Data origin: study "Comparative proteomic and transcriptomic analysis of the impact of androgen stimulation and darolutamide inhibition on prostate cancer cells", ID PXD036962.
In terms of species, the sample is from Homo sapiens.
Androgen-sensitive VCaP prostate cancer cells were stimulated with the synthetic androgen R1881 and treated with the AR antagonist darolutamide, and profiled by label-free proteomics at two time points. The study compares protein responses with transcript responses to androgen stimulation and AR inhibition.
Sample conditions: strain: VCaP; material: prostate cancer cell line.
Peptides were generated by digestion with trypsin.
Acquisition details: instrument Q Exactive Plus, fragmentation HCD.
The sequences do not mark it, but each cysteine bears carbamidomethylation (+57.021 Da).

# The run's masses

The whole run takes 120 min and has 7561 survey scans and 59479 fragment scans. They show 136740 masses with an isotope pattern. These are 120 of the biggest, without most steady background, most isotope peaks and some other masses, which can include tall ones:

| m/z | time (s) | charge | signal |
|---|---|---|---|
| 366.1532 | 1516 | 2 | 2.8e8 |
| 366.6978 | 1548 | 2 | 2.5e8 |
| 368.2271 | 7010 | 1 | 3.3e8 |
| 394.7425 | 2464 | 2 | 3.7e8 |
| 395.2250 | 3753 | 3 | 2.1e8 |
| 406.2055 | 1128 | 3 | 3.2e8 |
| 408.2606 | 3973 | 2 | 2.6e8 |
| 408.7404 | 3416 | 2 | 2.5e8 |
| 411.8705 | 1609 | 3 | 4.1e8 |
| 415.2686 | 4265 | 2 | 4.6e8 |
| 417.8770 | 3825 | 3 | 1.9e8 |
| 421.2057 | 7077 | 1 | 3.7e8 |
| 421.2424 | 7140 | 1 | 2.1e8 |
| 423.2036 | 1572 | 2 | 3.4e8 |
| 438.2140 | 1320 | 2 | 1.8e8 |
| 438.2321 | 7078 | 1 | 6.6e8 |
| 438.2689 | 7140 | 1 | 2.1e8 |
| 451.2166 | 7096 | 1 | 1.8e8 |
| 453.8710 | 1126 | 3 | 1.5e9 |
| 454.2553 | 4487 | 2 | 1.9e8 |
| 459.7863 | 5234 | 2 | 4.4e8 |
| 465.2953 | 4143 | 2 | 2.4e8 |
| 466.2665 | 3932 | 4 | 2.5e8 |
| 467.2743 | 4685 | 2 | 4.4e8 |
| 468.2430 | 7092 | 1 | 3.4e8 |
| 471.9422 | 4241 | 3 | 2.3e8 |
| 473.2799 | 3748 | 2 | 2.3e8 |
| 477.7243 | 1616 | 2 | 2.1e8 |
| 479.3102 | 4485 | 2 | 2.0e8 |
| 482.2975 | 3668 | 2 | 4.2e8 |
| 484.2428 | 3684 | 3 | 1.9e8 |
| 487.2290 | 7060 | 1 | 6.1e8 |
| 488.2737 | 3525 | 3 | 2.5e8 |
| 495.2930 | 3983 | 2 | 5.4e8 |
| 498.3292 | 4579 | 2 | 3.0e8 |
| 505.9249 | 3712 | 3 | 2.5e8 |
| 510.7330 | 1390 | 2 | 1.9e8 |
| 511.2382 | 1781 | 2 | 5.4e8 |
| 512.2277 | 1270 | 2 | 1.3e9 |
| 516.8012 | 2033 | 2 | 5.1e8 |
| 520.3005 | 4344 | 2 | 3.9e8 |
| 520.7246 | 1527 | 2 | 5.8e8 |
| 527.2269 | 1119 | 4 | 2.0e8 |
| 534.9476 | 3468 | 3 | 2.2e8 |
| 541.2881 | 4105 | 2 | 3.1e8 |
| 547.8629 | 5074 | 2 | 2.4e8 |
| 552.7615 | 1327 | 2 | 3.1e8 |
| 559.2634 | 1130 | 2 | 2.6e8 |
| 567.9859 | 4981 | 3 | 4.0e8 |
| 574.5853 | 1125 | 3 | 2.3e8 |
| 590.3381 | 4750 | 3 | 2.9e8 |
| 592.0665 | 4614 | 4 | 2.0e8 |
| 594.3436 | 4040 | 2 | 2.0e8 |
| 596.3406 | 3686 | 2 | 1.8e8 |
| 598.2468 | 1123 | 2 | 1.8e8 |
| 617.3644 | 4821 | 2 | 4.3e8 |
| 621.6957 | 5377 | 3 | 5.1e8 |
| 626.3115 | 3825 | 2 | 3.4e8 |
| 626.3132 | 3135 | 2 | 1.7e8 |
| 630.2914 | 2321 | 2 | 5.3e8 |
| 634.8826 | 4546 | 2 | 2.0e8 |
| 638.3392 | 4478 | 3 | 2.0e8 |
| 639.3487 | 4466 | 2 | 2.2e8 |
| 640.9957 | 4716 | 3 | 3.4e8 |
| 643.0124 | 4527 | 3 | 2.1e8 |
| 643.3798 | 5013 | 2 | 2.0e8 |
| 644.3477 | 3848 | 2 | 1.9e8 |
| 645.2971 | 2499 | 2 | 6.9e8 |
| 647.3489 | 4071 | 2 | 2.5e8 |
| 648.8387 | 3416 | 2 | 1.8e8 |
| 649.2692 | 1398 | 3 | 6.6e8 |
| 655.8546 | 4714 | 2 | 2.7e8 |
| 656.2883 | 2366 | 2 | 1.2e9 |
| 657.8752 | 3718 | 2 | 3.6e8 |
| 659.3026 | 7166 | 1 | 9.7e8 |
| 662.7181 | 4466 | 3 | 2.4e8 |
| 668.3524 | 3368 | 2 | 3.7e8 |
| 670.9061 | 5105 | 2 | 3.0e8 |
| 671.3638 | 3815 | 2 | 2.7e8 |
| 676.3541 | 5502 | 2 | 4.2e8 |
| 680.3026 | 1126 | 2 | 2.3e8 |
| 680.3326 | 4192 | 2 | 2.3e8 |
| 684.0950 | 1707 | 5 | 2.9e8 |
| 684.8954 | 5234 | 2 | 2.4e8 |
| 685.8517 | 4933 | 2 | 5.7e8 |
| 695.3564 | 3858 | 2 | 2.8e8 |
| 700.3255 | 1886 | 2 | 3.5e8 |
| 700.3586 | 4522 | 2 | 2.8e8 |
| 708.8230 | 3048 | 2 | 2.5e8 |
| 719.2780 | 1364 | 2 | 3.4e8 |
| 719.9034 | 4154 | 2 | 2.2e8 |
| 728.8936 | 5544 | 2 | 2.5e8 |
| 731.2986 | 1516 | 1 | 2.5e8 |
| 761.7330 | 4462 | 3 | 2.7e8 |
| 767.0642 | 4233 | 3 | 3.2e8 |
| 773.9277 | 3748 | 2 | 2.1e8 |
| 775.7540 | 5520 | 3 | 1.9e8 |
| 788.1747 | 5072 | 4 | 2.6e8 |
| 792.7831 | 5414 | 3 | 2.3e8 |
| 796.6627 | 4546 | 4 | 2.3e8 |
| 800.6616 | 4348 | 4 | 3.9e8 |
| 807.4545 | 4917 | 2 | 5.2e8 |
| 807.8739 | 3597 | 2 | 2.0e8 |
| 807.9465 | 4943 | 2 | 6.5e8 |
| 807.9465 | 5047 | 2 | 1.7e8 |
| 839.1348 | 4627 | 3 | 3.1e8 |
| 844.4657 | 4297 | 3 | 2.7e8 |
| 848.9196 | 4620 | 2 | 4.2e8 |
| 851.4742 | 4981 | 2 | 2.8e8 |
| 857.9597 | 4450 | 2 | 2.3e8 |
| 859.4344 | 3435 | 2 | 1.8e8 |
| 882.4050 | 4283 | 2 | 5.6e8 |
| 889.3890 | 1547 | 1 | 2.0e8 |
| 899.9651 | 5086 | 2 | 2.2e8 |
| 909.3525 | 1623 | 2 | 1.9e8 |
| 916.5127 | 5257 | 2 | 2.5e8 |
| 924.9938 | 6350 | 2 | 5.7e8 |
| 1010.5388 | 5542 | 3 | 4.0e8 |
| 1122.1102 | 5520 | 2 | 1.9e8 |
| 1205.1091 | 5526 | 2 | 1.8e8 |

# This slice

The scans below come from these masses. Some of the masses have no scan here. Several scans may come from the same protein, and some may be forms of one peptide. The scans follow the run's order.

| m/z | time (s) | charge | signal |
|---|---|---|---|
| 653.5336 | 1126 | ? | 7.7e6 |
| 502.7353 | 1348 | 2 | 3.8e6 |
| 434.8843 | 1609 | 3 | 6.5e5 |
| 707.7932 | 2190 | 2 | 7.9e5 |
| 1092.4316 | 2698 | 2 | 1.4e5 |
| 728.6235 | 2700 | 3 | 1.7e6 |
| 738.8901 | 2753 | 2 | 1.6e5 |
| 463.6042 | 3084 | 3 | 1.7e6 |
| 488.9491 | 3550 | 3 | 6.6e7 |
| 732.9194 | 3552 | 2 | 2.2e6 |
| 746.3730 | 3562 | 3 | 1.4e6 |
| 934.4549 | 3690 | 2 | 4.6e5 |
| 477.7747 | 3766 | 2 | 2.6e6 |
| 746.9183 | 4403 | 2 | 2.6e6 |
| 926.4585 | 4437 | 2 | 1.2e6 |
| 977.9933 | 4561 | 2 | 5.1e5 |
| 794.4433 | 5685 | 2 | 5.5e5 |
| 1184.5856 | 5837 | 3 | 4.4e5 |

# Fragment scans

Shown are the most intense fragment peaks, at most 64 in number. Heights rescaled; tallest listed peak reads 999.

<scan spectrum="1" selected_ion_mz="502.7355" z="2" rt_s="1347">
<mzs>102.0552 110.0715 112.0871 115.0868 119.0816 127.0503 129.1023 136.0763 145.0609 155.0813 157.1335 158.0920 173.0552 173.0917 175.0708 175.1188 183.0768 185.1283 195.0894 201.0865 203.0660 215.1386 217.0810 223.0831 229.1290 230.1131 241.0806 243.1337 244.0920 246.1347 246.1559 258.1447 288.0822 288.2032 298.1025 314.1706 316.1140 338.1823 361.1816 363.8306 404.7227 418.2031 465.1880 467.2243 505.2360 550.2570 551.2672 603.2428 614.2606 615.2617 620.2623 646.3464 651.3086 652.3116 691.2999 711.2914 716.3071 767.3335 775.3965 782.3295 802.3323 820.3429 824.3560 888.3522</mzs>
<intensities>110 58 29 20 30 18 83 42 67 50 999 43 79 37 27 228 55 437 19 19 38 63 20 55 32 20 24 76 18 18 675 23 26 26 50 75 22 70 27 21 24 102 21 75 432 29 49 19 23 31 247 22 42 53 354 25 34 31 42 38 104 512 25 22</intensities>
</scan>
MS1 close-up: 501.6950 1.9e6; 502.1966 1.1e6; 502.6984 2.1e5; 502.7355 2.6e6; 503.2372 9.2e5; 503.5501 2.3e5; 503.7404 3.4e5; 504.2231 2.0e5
Fragment ions:
  175.12 y1 +R
  246.16 y2 +A
  361.18 y3 +D
  418.20 y4 +G
  505.24 y5 +S
  620.26 y6 +D
  691.30 y7 +A
  820.34 y8 +E
  185.13 b2 +AL
  314.17 b3 +E
  158.09 y1-NH3
  229.13 y2-NH3
  802.33 y8-H2O
  157.13 a2
  127.05 int(SG-H2O)
  145.06 int(SG)
  173.06 int(GD)
  173.09 int(EA-CO)
  175.07 int(DS-CO)
  183.08 int(EA-H2O)
  201.09 int(EA)
  203.07 int(DS)
  215.14 int(LE-CO)
  243.13 int(LE)
  244.09 int(GDA)
  298.10 int(EAD-H2O)
  316.11 int(EAD)
  102.06 Imm-E
  112.09 Imm-R-NH3
Candidates:
1. ALEADSGDAR, 0.99
From: Suppressor APC domain-containing protein 2 (SAPCD2, Q86UD0)

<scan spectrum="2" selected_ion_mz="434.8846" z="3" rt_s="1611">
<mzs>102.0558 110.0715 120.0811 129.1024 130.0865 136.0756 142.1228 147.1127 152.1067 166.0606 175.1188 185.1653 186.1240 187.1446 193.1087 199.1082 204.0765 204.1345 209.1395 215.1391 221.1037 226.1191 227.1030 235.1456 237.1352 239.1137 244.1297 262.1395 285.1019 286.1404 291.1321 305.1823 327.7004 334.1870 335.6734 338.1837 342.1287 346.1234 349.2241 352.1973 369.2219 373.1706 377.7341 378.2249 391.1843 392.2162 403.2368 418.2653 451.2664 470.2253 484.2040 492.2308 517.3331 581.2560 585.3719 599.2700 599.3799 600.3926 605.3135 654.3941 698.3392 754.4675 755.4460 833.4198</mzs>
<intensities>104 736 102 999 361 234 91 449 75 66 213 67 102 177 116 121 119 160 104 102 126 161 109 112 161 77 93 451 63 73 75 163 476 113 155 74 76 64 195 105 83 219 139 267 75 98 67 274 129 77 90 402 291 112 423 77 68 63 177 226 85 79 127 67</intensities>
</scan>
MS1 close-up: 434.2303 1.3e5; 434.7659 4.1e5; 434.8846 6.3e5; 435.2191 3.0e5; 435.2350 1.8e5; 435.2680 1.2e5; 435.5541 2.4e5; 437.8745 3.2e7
Fragment ions:
  147.11 y1 +K
  262.14 y2 +D
  391.18 y3 +E
  492.23 y4 +T
  605.31 y5 +L
  833.42 y7 +EV
  227.10 b2 +PE
  342.13 b3 +D
  470.23 b4 +K
  599.27 b5 +E
  698.34 b6 +V
  129.10 y1-H2O
  130.09 y1-NH3
  244.13 y2-H2O
  373.17 y3-H2O
  581.26 b5-H2O
  291.13 b5-H2O²⁺
  199.11 a2
  346.12 int(TED)
  102.06 Imm-E
Candidates:
1. PEDKEVLTEDK, 0.99
From: Ubiquitin-like modifier-activating enzyme 1 (UBA1, P22314)

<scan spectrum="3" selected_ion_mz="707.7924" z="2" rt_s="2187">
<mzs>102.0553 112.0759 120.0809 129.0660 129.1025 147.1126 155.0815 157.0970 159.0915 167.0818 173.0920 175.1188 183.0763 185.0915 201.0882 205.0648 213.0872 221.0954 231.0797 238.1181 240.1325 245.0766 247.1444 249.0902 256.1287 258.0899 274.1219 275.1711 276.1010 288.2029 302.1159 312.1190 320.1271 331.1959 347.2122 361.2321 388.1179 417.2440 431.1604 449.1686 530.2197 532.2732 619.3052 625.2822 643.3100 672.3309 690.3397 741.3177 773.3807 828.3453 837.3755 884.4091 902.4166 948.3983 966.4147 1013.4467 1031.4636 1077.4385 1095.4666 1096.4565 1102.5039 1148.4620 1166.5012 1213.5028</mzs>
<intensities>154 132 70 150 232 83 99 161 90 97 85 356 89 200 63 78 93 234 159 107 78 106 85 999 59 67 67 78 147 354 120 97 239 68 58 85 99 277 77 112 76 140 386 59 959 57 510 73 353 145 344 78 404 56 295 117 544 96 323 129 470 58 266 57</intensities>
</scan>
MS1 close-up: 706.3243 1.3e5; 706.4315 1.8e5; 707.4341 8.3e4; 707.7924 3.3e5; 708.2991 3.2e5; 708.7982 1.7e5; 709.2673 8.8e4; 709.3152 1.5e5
Fragment ions:
  175.12 y1 +R
  288.20 y2 +L
  417.24 y3 +E
  532.27 y4 +D
  619.31 y5 +S
  690.34 y6 +A
  837.38 y7 +M[+15.9949]
  966.41 y8 +E
  1095.47 y9 +E
  1166.50 y10 +A
  249.09 b2 +M[+15.9949]T
  320.13 b3 +A
  449.17 b4 +E
  672.33 y6-H2O
  773.38 y7-CH4SO
  902.42 y8-CH4SO
  948.40 y8-H2O
  1031.46 y9-CH4SO
  1077.44 y9-H2O
  1102.50 y10-CH4SO
  185.09 b2-CH4SO
  231.08 b2-H2O
  256.13 b3-CH4SO
  302.12 b3-H2O
  431.16 b4-H2O
  221.10 a2
  155.08 int(TA-H2O)
  173.09 int(TA)
  183.08 int(AE-H2O)
  201.09 int(AE)
  245.08 int(DE)
  102.06 Imm-E
Candidates:
1. M[+15.9949]TAEEM[+15.9949]ASDELR, 0.99
From: Transcription elongation factor A protein 3 (TCEA3, O75764)

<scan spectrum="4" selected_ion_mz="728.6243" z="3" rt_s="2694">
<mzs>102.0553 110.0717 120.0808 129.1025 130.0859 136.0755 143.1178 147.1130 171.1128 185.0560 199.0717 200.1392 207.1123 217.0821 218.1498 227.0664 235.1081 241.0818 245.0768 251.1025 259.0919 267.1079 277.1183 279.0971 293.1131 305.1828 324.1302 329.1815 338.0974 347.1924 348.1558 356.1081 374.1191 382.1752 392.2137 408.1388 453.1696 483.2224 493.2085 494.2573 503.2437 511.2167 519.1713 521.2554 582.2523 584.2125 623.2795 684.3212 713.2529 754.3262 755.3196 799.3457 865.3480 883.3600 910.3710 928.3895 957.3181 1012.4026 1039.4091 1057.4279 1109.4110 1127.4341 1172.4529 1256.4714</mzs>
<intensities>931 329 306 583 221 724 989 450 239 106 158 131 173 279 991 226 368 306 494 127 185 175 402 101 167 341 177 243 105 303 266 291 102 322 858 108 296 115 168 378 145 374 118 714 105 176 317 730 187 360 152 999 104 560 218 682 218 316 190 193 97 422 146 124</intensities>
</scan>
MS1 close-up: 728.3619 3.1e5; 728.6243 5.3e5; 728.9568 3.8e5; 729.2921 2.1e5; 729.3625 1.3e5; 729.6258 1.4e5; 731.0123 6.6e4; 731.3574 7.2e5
Fragment ions:
  147.11 y1 +K
  218.15 y2 +A
  305.18 y3 +S
  392.21 y4 +S
  521.26 y5 +E
  684.32 y6 +Y
  799.35 y7 +D
  928.39 y8 +E
  1057.43 y9 +E
  1172.45 y10 +D
  171.11 b2 +GL
  623.28 b6
  754.33 b7 +M
  883.36 b8 +E
  1012.40 b9 +E
  1127.43 b10 +D
  1256.47 b11 +E
  129.10 y1-H2O
  130.09 y1-NH3
  503.24 y5-H2O
  910.37 y8-H2O
  1039.41 y9-H2O
  865.35 b8-H2O
  1109.41 b10-H2O
  143.12 a2
  200.14 a3
  199.07 int(ES-H2O)
  217.08 int(ES)
  227.07 int(ED-H2O)
  241.08 int(EE-H2O)
  245.08 int(ED)
  251.10 int(DY-CO)
  259.09 int(EE)
  267.11 int(EH)
  279.10 int(DY)
  293.11 int(YE)
  324.13 int(GEH)
  356.11 int(EED-H2O)
  374.12 int(EED)
  408.14 int(EDY)
  453.17 int(GEHE)
  519.17 int(EMEE)
  102.06 Imm-E
  110.07 Imm-H
  136.08 Imm-Y
Candidates:
1. GLGEHEMEEDEEDYESSAK, 0.99
From: Leucyl-cystinyl aminopeptidase (LNPEP, Q9UIQ6)

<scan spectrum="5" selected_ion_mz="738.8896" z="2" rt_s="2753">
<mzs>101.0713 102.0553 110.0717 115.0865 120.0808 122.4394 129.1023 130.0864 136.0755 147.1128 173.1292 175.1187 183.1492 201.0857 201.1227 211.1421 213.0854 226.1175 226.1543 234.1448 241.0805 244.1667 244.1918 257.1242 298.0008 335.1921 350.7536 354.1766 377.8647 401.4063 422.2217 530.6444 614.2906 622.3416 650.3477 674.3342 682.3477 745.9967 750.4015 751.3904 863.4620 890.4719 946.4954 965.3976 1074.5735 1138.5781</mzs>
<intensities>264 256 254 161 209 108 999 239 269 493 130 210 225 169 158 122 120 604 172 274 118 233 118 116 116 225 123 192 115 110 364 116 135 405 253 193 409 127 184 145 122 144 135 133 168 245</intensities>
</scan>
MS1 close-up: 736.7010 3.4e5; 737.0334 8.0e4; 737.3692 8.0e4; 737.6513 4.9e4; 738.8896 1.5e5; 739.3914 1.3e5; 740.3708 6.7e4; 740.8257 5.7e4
Fragment ions:
  147.11 y1 +K
  234.14 y2 +S
  335.19 y3 +T
  422.22 y4 +S
  622.34 y6 +SL
  750.40 y7 +Q
  1138.58 y10 +QM[+15.9949]L
  682.35 y12²⁺ +PQ
  211.14 b2 +LP
  614.29 b5 +QQM[+15.9949]
  129.10 y1-H2O
  130.09 y1-NH3
  1074.57 y10-CH4SO
  650.35 y12-CH4SO²⁺
  183.15 a2
  354.18 int(PQQ)
  101.07 Imm-Q
Candidates:
1. LPQQM[+15.9949]LQSLSTSK, 0.99
From: Cullin-7 (CUL7, Q14999)

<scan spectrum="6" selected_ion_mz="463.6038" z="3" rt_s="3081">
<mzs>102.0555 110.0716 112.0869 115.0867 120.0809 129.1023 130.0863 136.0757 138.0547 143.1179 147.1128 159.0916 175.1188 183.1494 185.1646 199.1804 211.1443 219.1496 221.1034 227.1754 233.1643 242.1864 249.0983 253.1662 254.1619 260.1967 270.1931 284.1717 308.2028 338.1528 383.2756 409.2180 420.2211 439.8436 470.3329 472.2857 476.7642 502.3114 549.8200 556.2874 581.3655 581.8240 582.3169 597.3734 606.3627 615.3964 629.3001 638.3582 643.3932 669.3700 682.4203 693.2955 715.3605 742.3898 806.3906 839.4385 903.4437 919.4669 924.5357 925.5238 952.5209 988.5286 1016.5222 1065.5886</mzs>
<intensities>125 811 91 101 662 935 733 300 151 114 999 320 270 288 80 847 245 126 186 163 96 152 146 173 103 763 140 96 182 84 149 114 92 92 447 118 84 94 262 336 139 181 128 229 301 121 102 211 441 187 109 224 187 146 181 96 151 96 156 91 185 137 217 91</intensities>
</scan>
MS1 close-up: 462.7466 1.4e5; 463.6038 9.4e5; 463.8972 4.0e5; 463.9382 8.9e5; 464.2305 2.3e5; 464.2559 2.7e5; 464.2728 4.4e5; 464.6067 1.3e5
Fragment ions:
  147.11 y1 +K
  260.20 y2 +L
  470.33 y4 +PI
  638.36 y10²⁺
  227.18 b2 +LI
  383.28 b3 +R
  643.39 b5 +PY
  919.47 b7 +M[+15.9949]E
  1016.52 b8 +P
  129.10 y1-H2O
  130.09 y1-NH3
  242.19 y2-H2O
  581.37 y5-H2O
  606.36 y10-CH4SO²⁺
  952.52 b8-CH4SO
  199.18 a2
  615.40 a5
  988.53 a8
  102.06 Imm-E
  112.09 Imm-R-NH3
  136.08 Imm-Y
Candidates:
1. LIRPYM[+15.9949]EPILK, 0.99
From: Serine/threonine-protein kinase mTOR (MTOR, P42345)

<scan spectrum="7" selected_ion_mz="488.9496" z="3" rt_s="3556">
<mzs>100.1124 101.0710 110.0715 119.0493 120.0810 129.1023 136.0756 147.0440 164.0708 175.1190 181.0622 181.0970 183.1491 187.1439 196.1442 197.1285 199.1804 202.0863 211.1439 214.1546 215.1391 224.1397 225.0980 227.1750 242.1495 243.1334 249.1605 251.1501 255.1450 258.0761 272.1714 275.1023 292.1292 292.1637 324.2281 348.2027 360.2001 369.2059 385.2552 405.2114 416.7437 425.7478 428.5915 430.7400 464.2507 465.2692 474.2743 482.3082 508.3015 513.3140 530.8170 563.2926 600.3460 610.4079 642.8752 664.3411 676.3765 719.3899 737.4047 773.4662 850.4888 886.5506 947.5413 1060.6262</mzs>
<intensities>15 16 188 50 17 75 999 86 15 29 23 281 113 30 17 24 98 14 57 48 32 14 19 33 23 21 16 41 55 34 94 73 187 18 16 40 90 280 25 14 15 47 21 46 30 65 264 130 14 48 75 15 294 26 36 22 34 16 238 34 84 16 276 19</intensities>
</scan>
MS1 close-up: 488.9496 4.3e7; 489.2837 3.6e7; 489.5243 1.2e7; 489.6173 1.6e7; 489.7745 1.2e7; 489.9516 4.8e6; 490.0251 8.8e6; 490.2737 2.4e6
Fragment ions:
  175.12 y1 +R
  272.17 y2 +P
  385.26 y3 +I
  513.31 y4 +Q
  600.35 y5 +S
  737.40 y6 +H
  369.21 y6²⁺
  850.49 y7 +L
  425.75 y7²⁺
  947.54 y8 +P
  474.27 y8²⁺
  1060.63 y9 +L
  530.82 y9²⁺
  292.13 b2 +YQ
  405.21 b3 +I
  255.15 y2-NH3
  292.16 y5-NH3²⁺
  719.39 y6-H2O
  360.20 y6-H2O²⁺
  416.74 y7-H2O²⁺
  465.27 y8-H2O²⁺
  642.88 y11-NH3²⁺
  275.10 b2-NH3
  183.15 int(LP-CO)
  199.18 int(IL-CO)
  211.14 int(LP)
  214.15 int(QI-CO)
  225.10 int(HS)
  227.18 int(IL)
  242.15 int(QI)
  251.15 int(LH)
  324.23 int(ILP)
  348.20 int(PLH)
  563.29 int(PLHSQ)
  676.38 int(PLHSQI)
  101.07 Imm-Q
  110.07 Imm-H
  136.08 Imm-Y
Candidates:
1. YQILPLHSQIPR, 0.99
From: ATP-dependent RNA helicase A (DHX9, Q08211)

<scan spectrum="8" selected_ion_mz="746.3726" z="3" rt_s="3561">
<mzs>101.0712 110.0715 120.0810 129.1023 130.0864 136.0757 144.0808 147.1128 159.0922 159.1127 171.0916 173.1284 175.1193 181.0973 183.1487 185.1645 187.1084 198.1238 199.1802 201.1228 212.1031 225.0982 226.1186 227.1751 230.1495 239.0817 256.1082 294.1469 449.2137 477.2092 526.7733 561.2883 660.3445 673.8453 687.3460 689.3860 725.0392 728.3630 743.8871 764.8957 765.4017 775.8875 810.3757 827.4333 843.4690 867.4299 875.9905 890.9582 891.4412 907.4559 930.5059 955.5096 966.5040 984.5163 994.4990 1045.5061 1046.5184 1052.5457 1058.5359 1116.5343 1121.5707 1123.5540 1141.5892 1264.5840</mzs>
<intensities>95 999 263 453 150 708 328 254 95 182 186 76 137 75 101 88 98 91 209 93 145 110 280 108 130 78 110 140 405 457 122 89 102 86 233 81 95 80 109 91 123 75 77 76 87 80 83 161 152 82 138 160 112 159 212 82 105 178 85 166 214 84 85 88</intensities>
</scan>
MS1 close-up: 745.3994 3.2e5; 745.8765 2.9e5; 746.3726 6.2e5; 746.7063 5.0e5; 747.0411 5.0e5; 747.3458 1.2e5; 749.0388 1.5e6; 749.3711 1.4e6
Fragment ions:
  147.11 y1 +K
  294.15 y2 +M[+15.9949]
  1116.53 y9
  775.89 y13²⁺
  477.21 b4
  687.35 b6 +PL
  984.52 b9 +PTV
  1121.57 b10 +H
  561.29 b10²⁺
  673.85 b12²⁺ +PQ
  890.96 b16²⁺
  129.10 y1-H2O
  130.09 y1-NH3
  230.15 y2-CH4SO
  728.36 y6-CH4SO
  827.43 y7-CH4SO
  1052.55 y9-CH4SO
  743.89 y13-CH4SO²⁺
  867.43 b8-H2O
  966.50 b9-H2O
  764.90 b14-H2O²⁺
  765.40 b14-NH3²⁺
  449.21 a4
  725.04 p-CH4SO³⁺
  173.13 int(TV-CO)
  198.12 int(PQ-CO)
  201.12 int(TV)
  226.12 int(PQ)
  660.34 int(PTVHPQ)
  101.07 Imm-Q
  110.07 Imm-H
  136.08 Imm-Y
Candidates:
1. [-17.0265]-QLDHPLPTVHPQVTYAYM[+15.9949]K, 0.90
From: Serine/threonine-protein kinase mTOR (MTOR, P42345)

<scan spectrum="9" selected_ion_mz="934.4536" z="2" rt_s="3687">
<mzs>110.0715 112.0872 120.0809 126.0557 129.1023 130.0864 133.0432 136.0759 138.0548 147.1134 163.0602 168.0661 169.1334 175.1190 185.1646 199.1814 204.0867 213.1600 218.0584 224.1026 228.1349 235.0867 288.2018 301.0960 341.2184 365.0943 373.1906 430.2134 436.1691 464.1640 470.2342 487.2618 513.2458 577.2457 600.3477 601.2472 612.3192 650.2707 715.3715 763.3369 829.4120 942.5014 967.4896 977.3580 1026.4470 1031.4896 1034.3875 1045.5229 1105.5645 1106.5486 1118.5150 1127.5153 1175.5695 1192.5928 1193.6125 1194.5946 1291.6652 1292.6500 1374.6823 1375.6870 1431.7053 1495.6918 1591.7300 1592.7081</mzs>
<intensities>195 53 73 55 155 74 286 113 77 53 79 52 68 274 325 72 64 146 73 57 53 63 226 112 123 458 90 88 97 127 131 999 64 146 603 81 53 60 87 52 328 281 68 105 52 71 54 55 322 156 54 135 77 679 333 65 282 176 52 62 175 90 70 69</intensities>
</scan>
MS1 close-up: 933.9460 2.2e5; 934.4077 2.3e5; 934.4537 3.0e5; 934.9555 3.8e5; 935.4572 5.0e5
Fragment ions:
  175.12 y1 +R
  487.26 y4 +PSQ
  600.35 y5 +L
  715.37 y6 +D
  829.41 y7 +N
  942.50 y8 +L
  1105.56 y9 +Y
  1192.59 y10 +S
  1291.67 y11 +V
  213.16 b2 +LV
  373.19 b3 +C
  430.21 b4 +G
  577.25 b5 +M[+15.9949]
  470.23 y4-NH3
  1175.57 y10-NH3
  513.25 b5-CH4SO
  612.32 b6-CH4SO
  185.16 a2
  218.06 int(CG)
  228.13 int(LN)
  365.09 int(CGM[+15.9949])
  464.16 int(VCGM[+15.9949])
  112.09 Imm-R-NH3
  133.04 Imm-C(cam)
  136.08 Imm-Y
Candidates:
1. LVCGM[+15.9949]VSYLNDLPSQR, 0.99
From: Peroxisomal acyl-coenzyme A oxidase 1 (ACOX1, Q15067)

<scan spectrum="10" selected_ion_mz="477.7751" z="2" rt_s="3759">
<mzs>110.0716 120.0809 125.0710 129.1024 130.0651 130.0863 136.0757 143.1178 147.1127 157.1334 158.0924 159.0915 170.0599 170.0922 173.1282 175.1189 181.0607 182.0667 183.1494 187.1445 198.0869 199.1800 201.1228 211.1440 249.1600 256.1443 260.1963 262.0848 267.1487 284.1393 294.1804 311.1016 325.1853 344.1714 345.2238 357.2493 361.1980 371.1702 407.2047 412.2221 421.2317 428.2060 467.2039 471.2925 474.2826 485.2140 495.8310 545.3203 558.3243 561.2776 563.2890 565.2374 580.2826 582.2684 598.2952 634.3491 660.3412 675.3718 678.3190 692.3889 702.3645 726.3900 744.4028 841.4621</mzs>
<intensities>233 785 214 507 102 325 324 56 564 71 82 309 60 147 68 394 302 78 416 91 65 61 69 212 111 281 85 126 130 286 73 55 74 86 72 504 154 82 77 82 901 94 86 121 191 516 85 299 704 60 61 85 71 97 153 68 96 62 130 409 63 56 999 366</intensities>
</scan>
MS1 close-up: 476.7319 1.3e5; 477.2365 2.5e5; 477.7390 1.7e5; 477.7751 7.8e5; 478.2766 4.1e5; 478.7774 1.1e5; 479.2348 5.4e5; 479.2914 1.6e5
Fragment ions:
  147.11 y1 +K
  260.20 y2 +L
  357.25 y3 +P
  471.29 y4 +N
  558.32 y5 +S
  744.40 y6 +W
  841.46 y7 +P
  421.23 y7²⁺
  211.14 b2 +LP
  598.30 b5 +WSN
  129.10 y1-H2O
  130.09 y1-NH3
  726.39 y6-H2O
  412.22 y7-H2O²⁺
  580.28 b5-H2O
  678.32 b6-NH3
  183.15 a2
  256.14 int(PW-CO)
  284.14 int(PW)
  325.19 int(NPL)
  371.17 int(PWS)
  485.21 int(PWSN)
  582.27 int(PWSNP)
  159.09 Imm-W
Candidates:
1. LPWSNPLK, 0.99
From: tRNA (guanine(6)-N(2))-methyltransferase THUMP3 (THUMPD3, Q9BV44)

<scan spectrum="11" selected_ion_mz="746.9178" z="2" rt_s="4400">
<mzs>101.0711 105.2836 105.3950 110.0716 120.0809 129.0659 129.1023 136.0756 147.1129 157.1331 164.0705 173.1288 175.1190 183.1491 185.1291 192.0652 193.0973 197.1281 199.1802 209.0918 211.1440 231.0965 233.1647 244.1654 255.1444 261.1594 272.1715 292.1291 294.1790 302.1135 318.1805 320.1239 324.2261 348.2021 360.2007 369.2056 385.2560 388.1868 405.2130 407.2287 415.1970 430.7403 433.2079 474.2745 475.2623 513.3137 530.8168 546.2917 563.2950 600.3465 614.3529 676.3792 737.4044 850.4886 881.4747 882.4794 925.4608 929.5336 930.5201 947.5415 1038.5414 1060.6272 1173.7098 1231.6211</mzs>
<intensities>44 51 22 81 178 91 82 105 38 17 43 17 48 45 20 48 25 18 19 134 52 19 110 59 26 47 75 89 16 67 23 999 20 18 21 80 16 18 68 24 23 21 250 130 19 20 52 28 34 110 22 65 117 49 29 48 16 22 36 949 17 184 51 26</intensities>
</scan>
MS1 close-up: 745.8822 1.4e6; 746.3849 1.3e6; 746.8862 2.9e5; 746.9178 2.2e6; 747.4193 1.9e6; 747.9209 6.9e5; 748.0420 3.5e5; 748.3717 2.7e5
Against scan 7, the neutral mass is about 27.99 Da heavier. Shared peaks include that scan's y5, y6, y6²⁺, y7, y8, y8²⁺, y9 and y9²⁺. Moved by the same mass: scan 7's b2 to 320.12, b3 to 433.21.
Fragment ions:
  175.12 y1 +R
  272.17 y2 +P
  385.26 y3 +I
  513.31 y4 +Q
  600.35 y5 +S
  737.40 y6 +H
  369.21 y6²⁺
  850.49 y7 +L
  947.54 y8 +P
  474.27 y8²⁺
  1060.63 y9 +L
  530.82 y9²⁺
  1173.71 y10 +I
  192.07 b1 +[+27.9949]-Y
  320.12 b2 +Q
  433.21 b3 +I
  546.29 b4 +L
  255.14 y2-NH3
  360.20 y6-H2O²⁺
  929.53 y8-H2O
  930.52 y8-NH3
  302.11 b2-H2O
  415.20 b3-H2O
  164.07 a1
  292.13 a2
  405.21 a3
  183.15 int(LP-CO)
  211.14 int(LP)
  324.23 int(ILP)
  348.20 int(PLH)
  563.30 int(PLHSQ)
  676.38 int(PLHSQI)
  101.07 Imm-Q
  110.07 Imm-H
  136.08 Imm-Y
Candidates:
1. [+27.9949]-YQILPLHSQIPR, 0.85
2. another sequence or form, 0.15
From: ATP-dependent RNA helicase A (DHX9, Q08211)

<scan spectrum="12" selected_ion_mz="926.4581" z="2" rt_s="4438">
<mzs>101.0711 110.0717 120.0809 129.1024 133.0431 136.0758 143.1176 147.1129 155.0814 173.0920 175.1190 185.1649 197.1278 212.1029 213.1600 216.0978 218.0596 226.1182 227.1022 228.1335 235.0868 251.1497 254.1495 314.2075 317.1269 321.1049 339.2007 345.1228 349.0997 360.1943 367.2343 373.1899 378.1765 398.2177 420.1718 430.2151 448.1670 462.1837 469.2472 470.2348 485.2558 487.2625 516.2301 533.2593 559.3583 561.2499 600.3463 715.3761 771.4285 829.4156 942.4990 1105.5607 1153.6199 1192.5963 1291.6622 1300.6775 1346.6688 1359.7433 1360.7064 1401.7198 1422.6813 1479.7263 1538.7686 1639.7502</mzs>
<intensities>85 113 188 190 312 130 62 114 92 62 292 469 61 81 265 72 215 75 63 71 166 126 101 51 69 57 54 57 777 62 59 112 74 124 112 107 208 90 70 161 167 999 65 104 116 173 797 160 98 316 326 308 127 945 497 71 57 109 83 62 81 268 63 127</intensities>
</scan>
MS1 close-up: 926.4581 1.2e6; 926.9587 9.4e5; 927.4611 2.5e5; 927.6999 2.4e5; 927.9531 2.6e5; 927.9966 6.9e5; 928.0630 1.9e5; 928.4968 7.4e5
Against scan 9, the neutral mass is about 15.99 Da lighter. Shared peaks include that scan's y4, y5, y6, y7, y8, y9, y10 and y11. Moved by the same mass: scan 9's b5 to 561.25.
Fragment ions:
  175.12 y1 +R
  487.26 y4 +PSQ
  600.35 y5 +L
  715.38 y6 +D
  829.42 y7 +N
  942.50 y8 +L
  1105.56 y9 +Y
  1192.60 y10 +S
  1291.66 y11 +V
  1479.73 y13 +GM
  1639.75 y14 +C
  213.16 b2 +LV
  373.19 b3 +C
  430.22 b4 +G
  561.25 b5 +M
  469.25 y4-H2O
  470.23 y4-NH3
  185.16 a2
  533.26 a5
  216.10 int(SQ)
  218.06 int(CG)
  228.13 int(LN)
  317.13 int(VCG)
  349.10 int(CGM)
  448.17 int(VCGM)
  101.07 Imm-Q
  133.04 Imm-C(cam)
  136.08 Imm-Y
Candidates:
1. LVCGMVSYLNDLPSQR, 0.99
From: Peroxisomal acyl-coenzyme A oxidase 1 (ACOX1, Q15067)

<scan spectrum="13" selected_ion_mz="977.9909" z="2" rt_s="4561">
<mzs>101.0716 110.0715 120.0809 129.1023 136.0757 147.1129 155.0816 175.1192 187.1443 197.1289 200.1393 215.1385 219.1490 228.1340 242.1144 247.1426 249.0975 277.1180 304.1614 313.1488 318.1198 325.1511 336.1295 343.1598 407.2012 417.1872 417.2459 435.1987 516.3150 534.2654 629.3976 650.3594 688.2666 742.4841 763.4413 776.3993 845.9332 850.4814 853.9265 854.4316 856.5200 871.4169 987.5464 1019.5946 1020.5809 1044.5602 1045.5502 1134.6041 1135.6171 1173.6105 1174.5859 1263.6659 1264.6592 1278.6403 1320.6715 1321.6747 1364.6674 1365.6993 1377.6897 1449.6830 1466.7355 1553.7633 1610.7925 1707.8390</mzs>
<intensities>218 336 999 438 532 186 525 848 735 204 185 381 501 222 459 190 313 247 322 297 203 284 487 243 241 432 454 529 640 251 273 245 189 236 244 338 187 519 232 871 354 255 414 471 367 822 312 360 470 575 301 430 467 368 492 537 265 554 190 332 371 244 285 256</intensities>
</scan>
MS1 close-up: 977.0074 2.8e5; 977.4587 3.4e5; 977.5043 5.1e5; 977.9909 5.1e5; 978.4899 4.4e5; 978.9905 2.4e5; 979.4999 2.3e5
Fragment ions:
  175.12 y1 +R
  650.36 y5
  763.44 y6 +L
  850.48 y7 +S
  987.55 y8 +H
  1044.56 y9 +G
  1173.61 y10 +E
  1320.67 y11 +F
  215.14 b2 +TL
  197.13 b2-H2O
  187.14 a2
  101.07 Imm-Q
  110.07 Imm-H
  120.08 Imm-F
  1321.67 y11 M+1
Candidates:
1. TLGSFEFEGHSLTQFVR, 0.99
From: Serine/threonine-protein kinase mTOR (MTOR, P42345)

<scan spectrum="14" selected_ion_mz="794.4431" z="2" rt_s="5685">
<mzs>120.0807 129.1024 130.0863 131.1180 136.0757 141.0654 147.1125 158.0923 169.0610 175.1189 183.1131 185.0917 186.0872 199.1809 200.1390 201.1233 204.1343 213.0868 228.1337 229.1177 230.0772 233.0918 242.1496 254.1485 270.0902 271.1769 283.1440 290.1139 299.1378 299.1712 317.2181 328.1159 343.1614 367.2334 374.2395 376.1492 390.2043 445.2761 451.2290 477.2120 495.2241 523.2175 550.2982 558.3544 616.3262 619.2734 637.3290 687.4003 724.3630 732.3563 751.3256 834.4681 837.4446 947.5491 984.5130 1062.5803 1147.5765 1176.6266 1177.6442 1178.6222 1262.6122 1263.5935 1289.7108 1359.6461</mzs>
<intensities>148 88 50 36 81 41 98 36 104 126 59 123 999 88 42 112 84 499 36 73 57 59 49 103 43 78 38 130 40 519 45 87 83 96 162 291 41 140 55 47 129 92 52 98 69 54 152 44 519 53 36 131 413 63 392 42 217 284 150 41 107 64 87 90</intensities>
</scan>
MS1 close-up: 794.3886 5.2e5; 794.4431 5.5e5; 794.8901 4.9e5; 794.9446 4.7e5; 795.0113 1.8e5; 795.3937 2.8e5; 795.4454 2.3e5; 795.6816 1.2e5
Fragment ions:
  147.11 y1 +K
  204.13 y2 +G
  317.22 y3 +L
  374.24 y4 +G
  445.28 y5 +A
  558.35 y6 +L
  687.40 y7 +E
  834.47 y8 +F
  947.55 y9 +I
  1062.58 y10 +N[+0.9840]
  1176.63 y11 +N
  1289.71 y12 +I
  186.09 b2 +AN
  299.17 b3 +L
  129.10 y1-H2O
  130.09 y1-NH3
  169.06 b2-NH3
  158.09 a2
  271.18 a3
  228.13 int(GLG)
  242.15 int(LAG)
  343.16 int(INN[+0.9840])
  390.20 int(IFE)
  120.08 Imm-F
Candidates:
1. ANLINN[+0.9840]IFELAGLGK, 0.95
From: Leucyl-cystinyl aminopeptidase (LNPEP, Q9UIQ6)

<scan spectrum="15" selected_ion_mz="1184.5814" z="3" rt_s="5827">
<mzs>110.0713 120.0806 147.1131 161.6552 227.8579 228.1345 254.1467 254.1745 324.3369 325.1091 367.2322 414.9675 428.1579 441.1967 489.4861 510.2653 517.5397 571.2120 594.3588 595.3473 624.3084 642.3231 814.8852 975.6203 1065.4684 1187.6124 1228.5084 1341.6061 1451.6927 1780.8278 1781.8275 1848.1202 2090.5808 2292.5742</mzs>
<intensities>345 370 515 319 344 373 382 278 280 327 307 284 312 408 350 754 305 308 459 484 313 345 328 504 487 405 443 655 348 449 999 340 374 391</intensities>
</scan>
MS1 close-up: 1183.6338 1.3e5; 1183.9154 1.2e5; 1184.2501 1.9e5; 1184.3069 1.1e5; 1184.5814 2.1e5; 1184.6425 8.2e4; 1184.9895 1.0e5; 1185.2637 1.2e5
Fragment ions: no assignments
Candidates: no confident match

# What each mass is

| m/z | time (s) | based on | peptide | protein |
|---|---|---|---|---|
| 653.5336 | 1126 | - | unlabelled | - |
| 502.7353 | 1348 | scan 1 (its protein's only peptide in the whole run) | ALEADSGDAR | SAPCD2 (rests on one peptide) |
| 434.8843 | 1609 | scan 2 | PEDKEVLTEDK | UBA1 |
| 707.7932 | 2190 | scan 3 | M[+15.9949]TAEEM[+15.9949]ASDELR | TCEA3 |
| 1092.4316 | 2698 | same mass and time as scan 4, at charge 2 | GLGEHEMEEDEEDYESSAK | LNPEP |
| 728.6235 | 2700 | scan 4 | GLGEHEMEEDEEDYESSAK | LNPEP |
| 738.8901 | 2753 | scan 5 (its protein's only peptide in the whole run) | LPQQM[+15.9949]LQSLSTSK | CUL7 (rests on one peptide) |
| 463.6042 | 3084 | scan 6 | LIRPYM[+15.9949]EPILK | MTOR |
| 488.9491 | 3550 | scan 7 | YQILPLHSQIPR | DHX9 |
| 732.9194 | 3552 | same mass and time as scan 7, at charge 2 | YQILPLHSQIPR | DHX9 |
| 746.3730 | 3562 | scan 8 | [-17.0265]-QLDHPLPTVHPQVTYAYM[+15.9949]K | MTOR |
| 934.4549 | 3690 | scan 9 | LVCGM[+15.9949]VSYLNDLPSQR | ACOX1 |
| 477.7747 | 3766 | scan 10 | LPWSNPLK | THUMPD3 |
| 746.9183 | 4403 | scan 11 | [+27.9949]-YQILPLHSQIPR | DHX9 |
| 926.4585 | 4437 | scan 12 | LVCGMVSYLNDLPSQR | ACOX1 |
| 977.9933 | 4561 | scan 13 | TLGSFEFEGHSLTQFVR | MTOR |
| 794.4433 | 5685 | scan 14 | ANLINN[+0.9840]IFELAGLGK | LNPEP |
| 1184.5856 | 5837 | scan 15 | unlabelled | - |

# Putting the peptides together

- Scans 4 and 14: 2 peptides of Leucyl-cystinyl aminopeptidase (LNPEP, Q9UIQ6). These scans cover residues 57-75 and 729-743 of its 1025 residues.
- Scans 6, 8 and 13: 3 peptides of Serine/threonine-protein kinase mTOR (MTOR, P42345). These scans cover residues 588-604, 767-777 and 1684-1702 of its 2549 residues.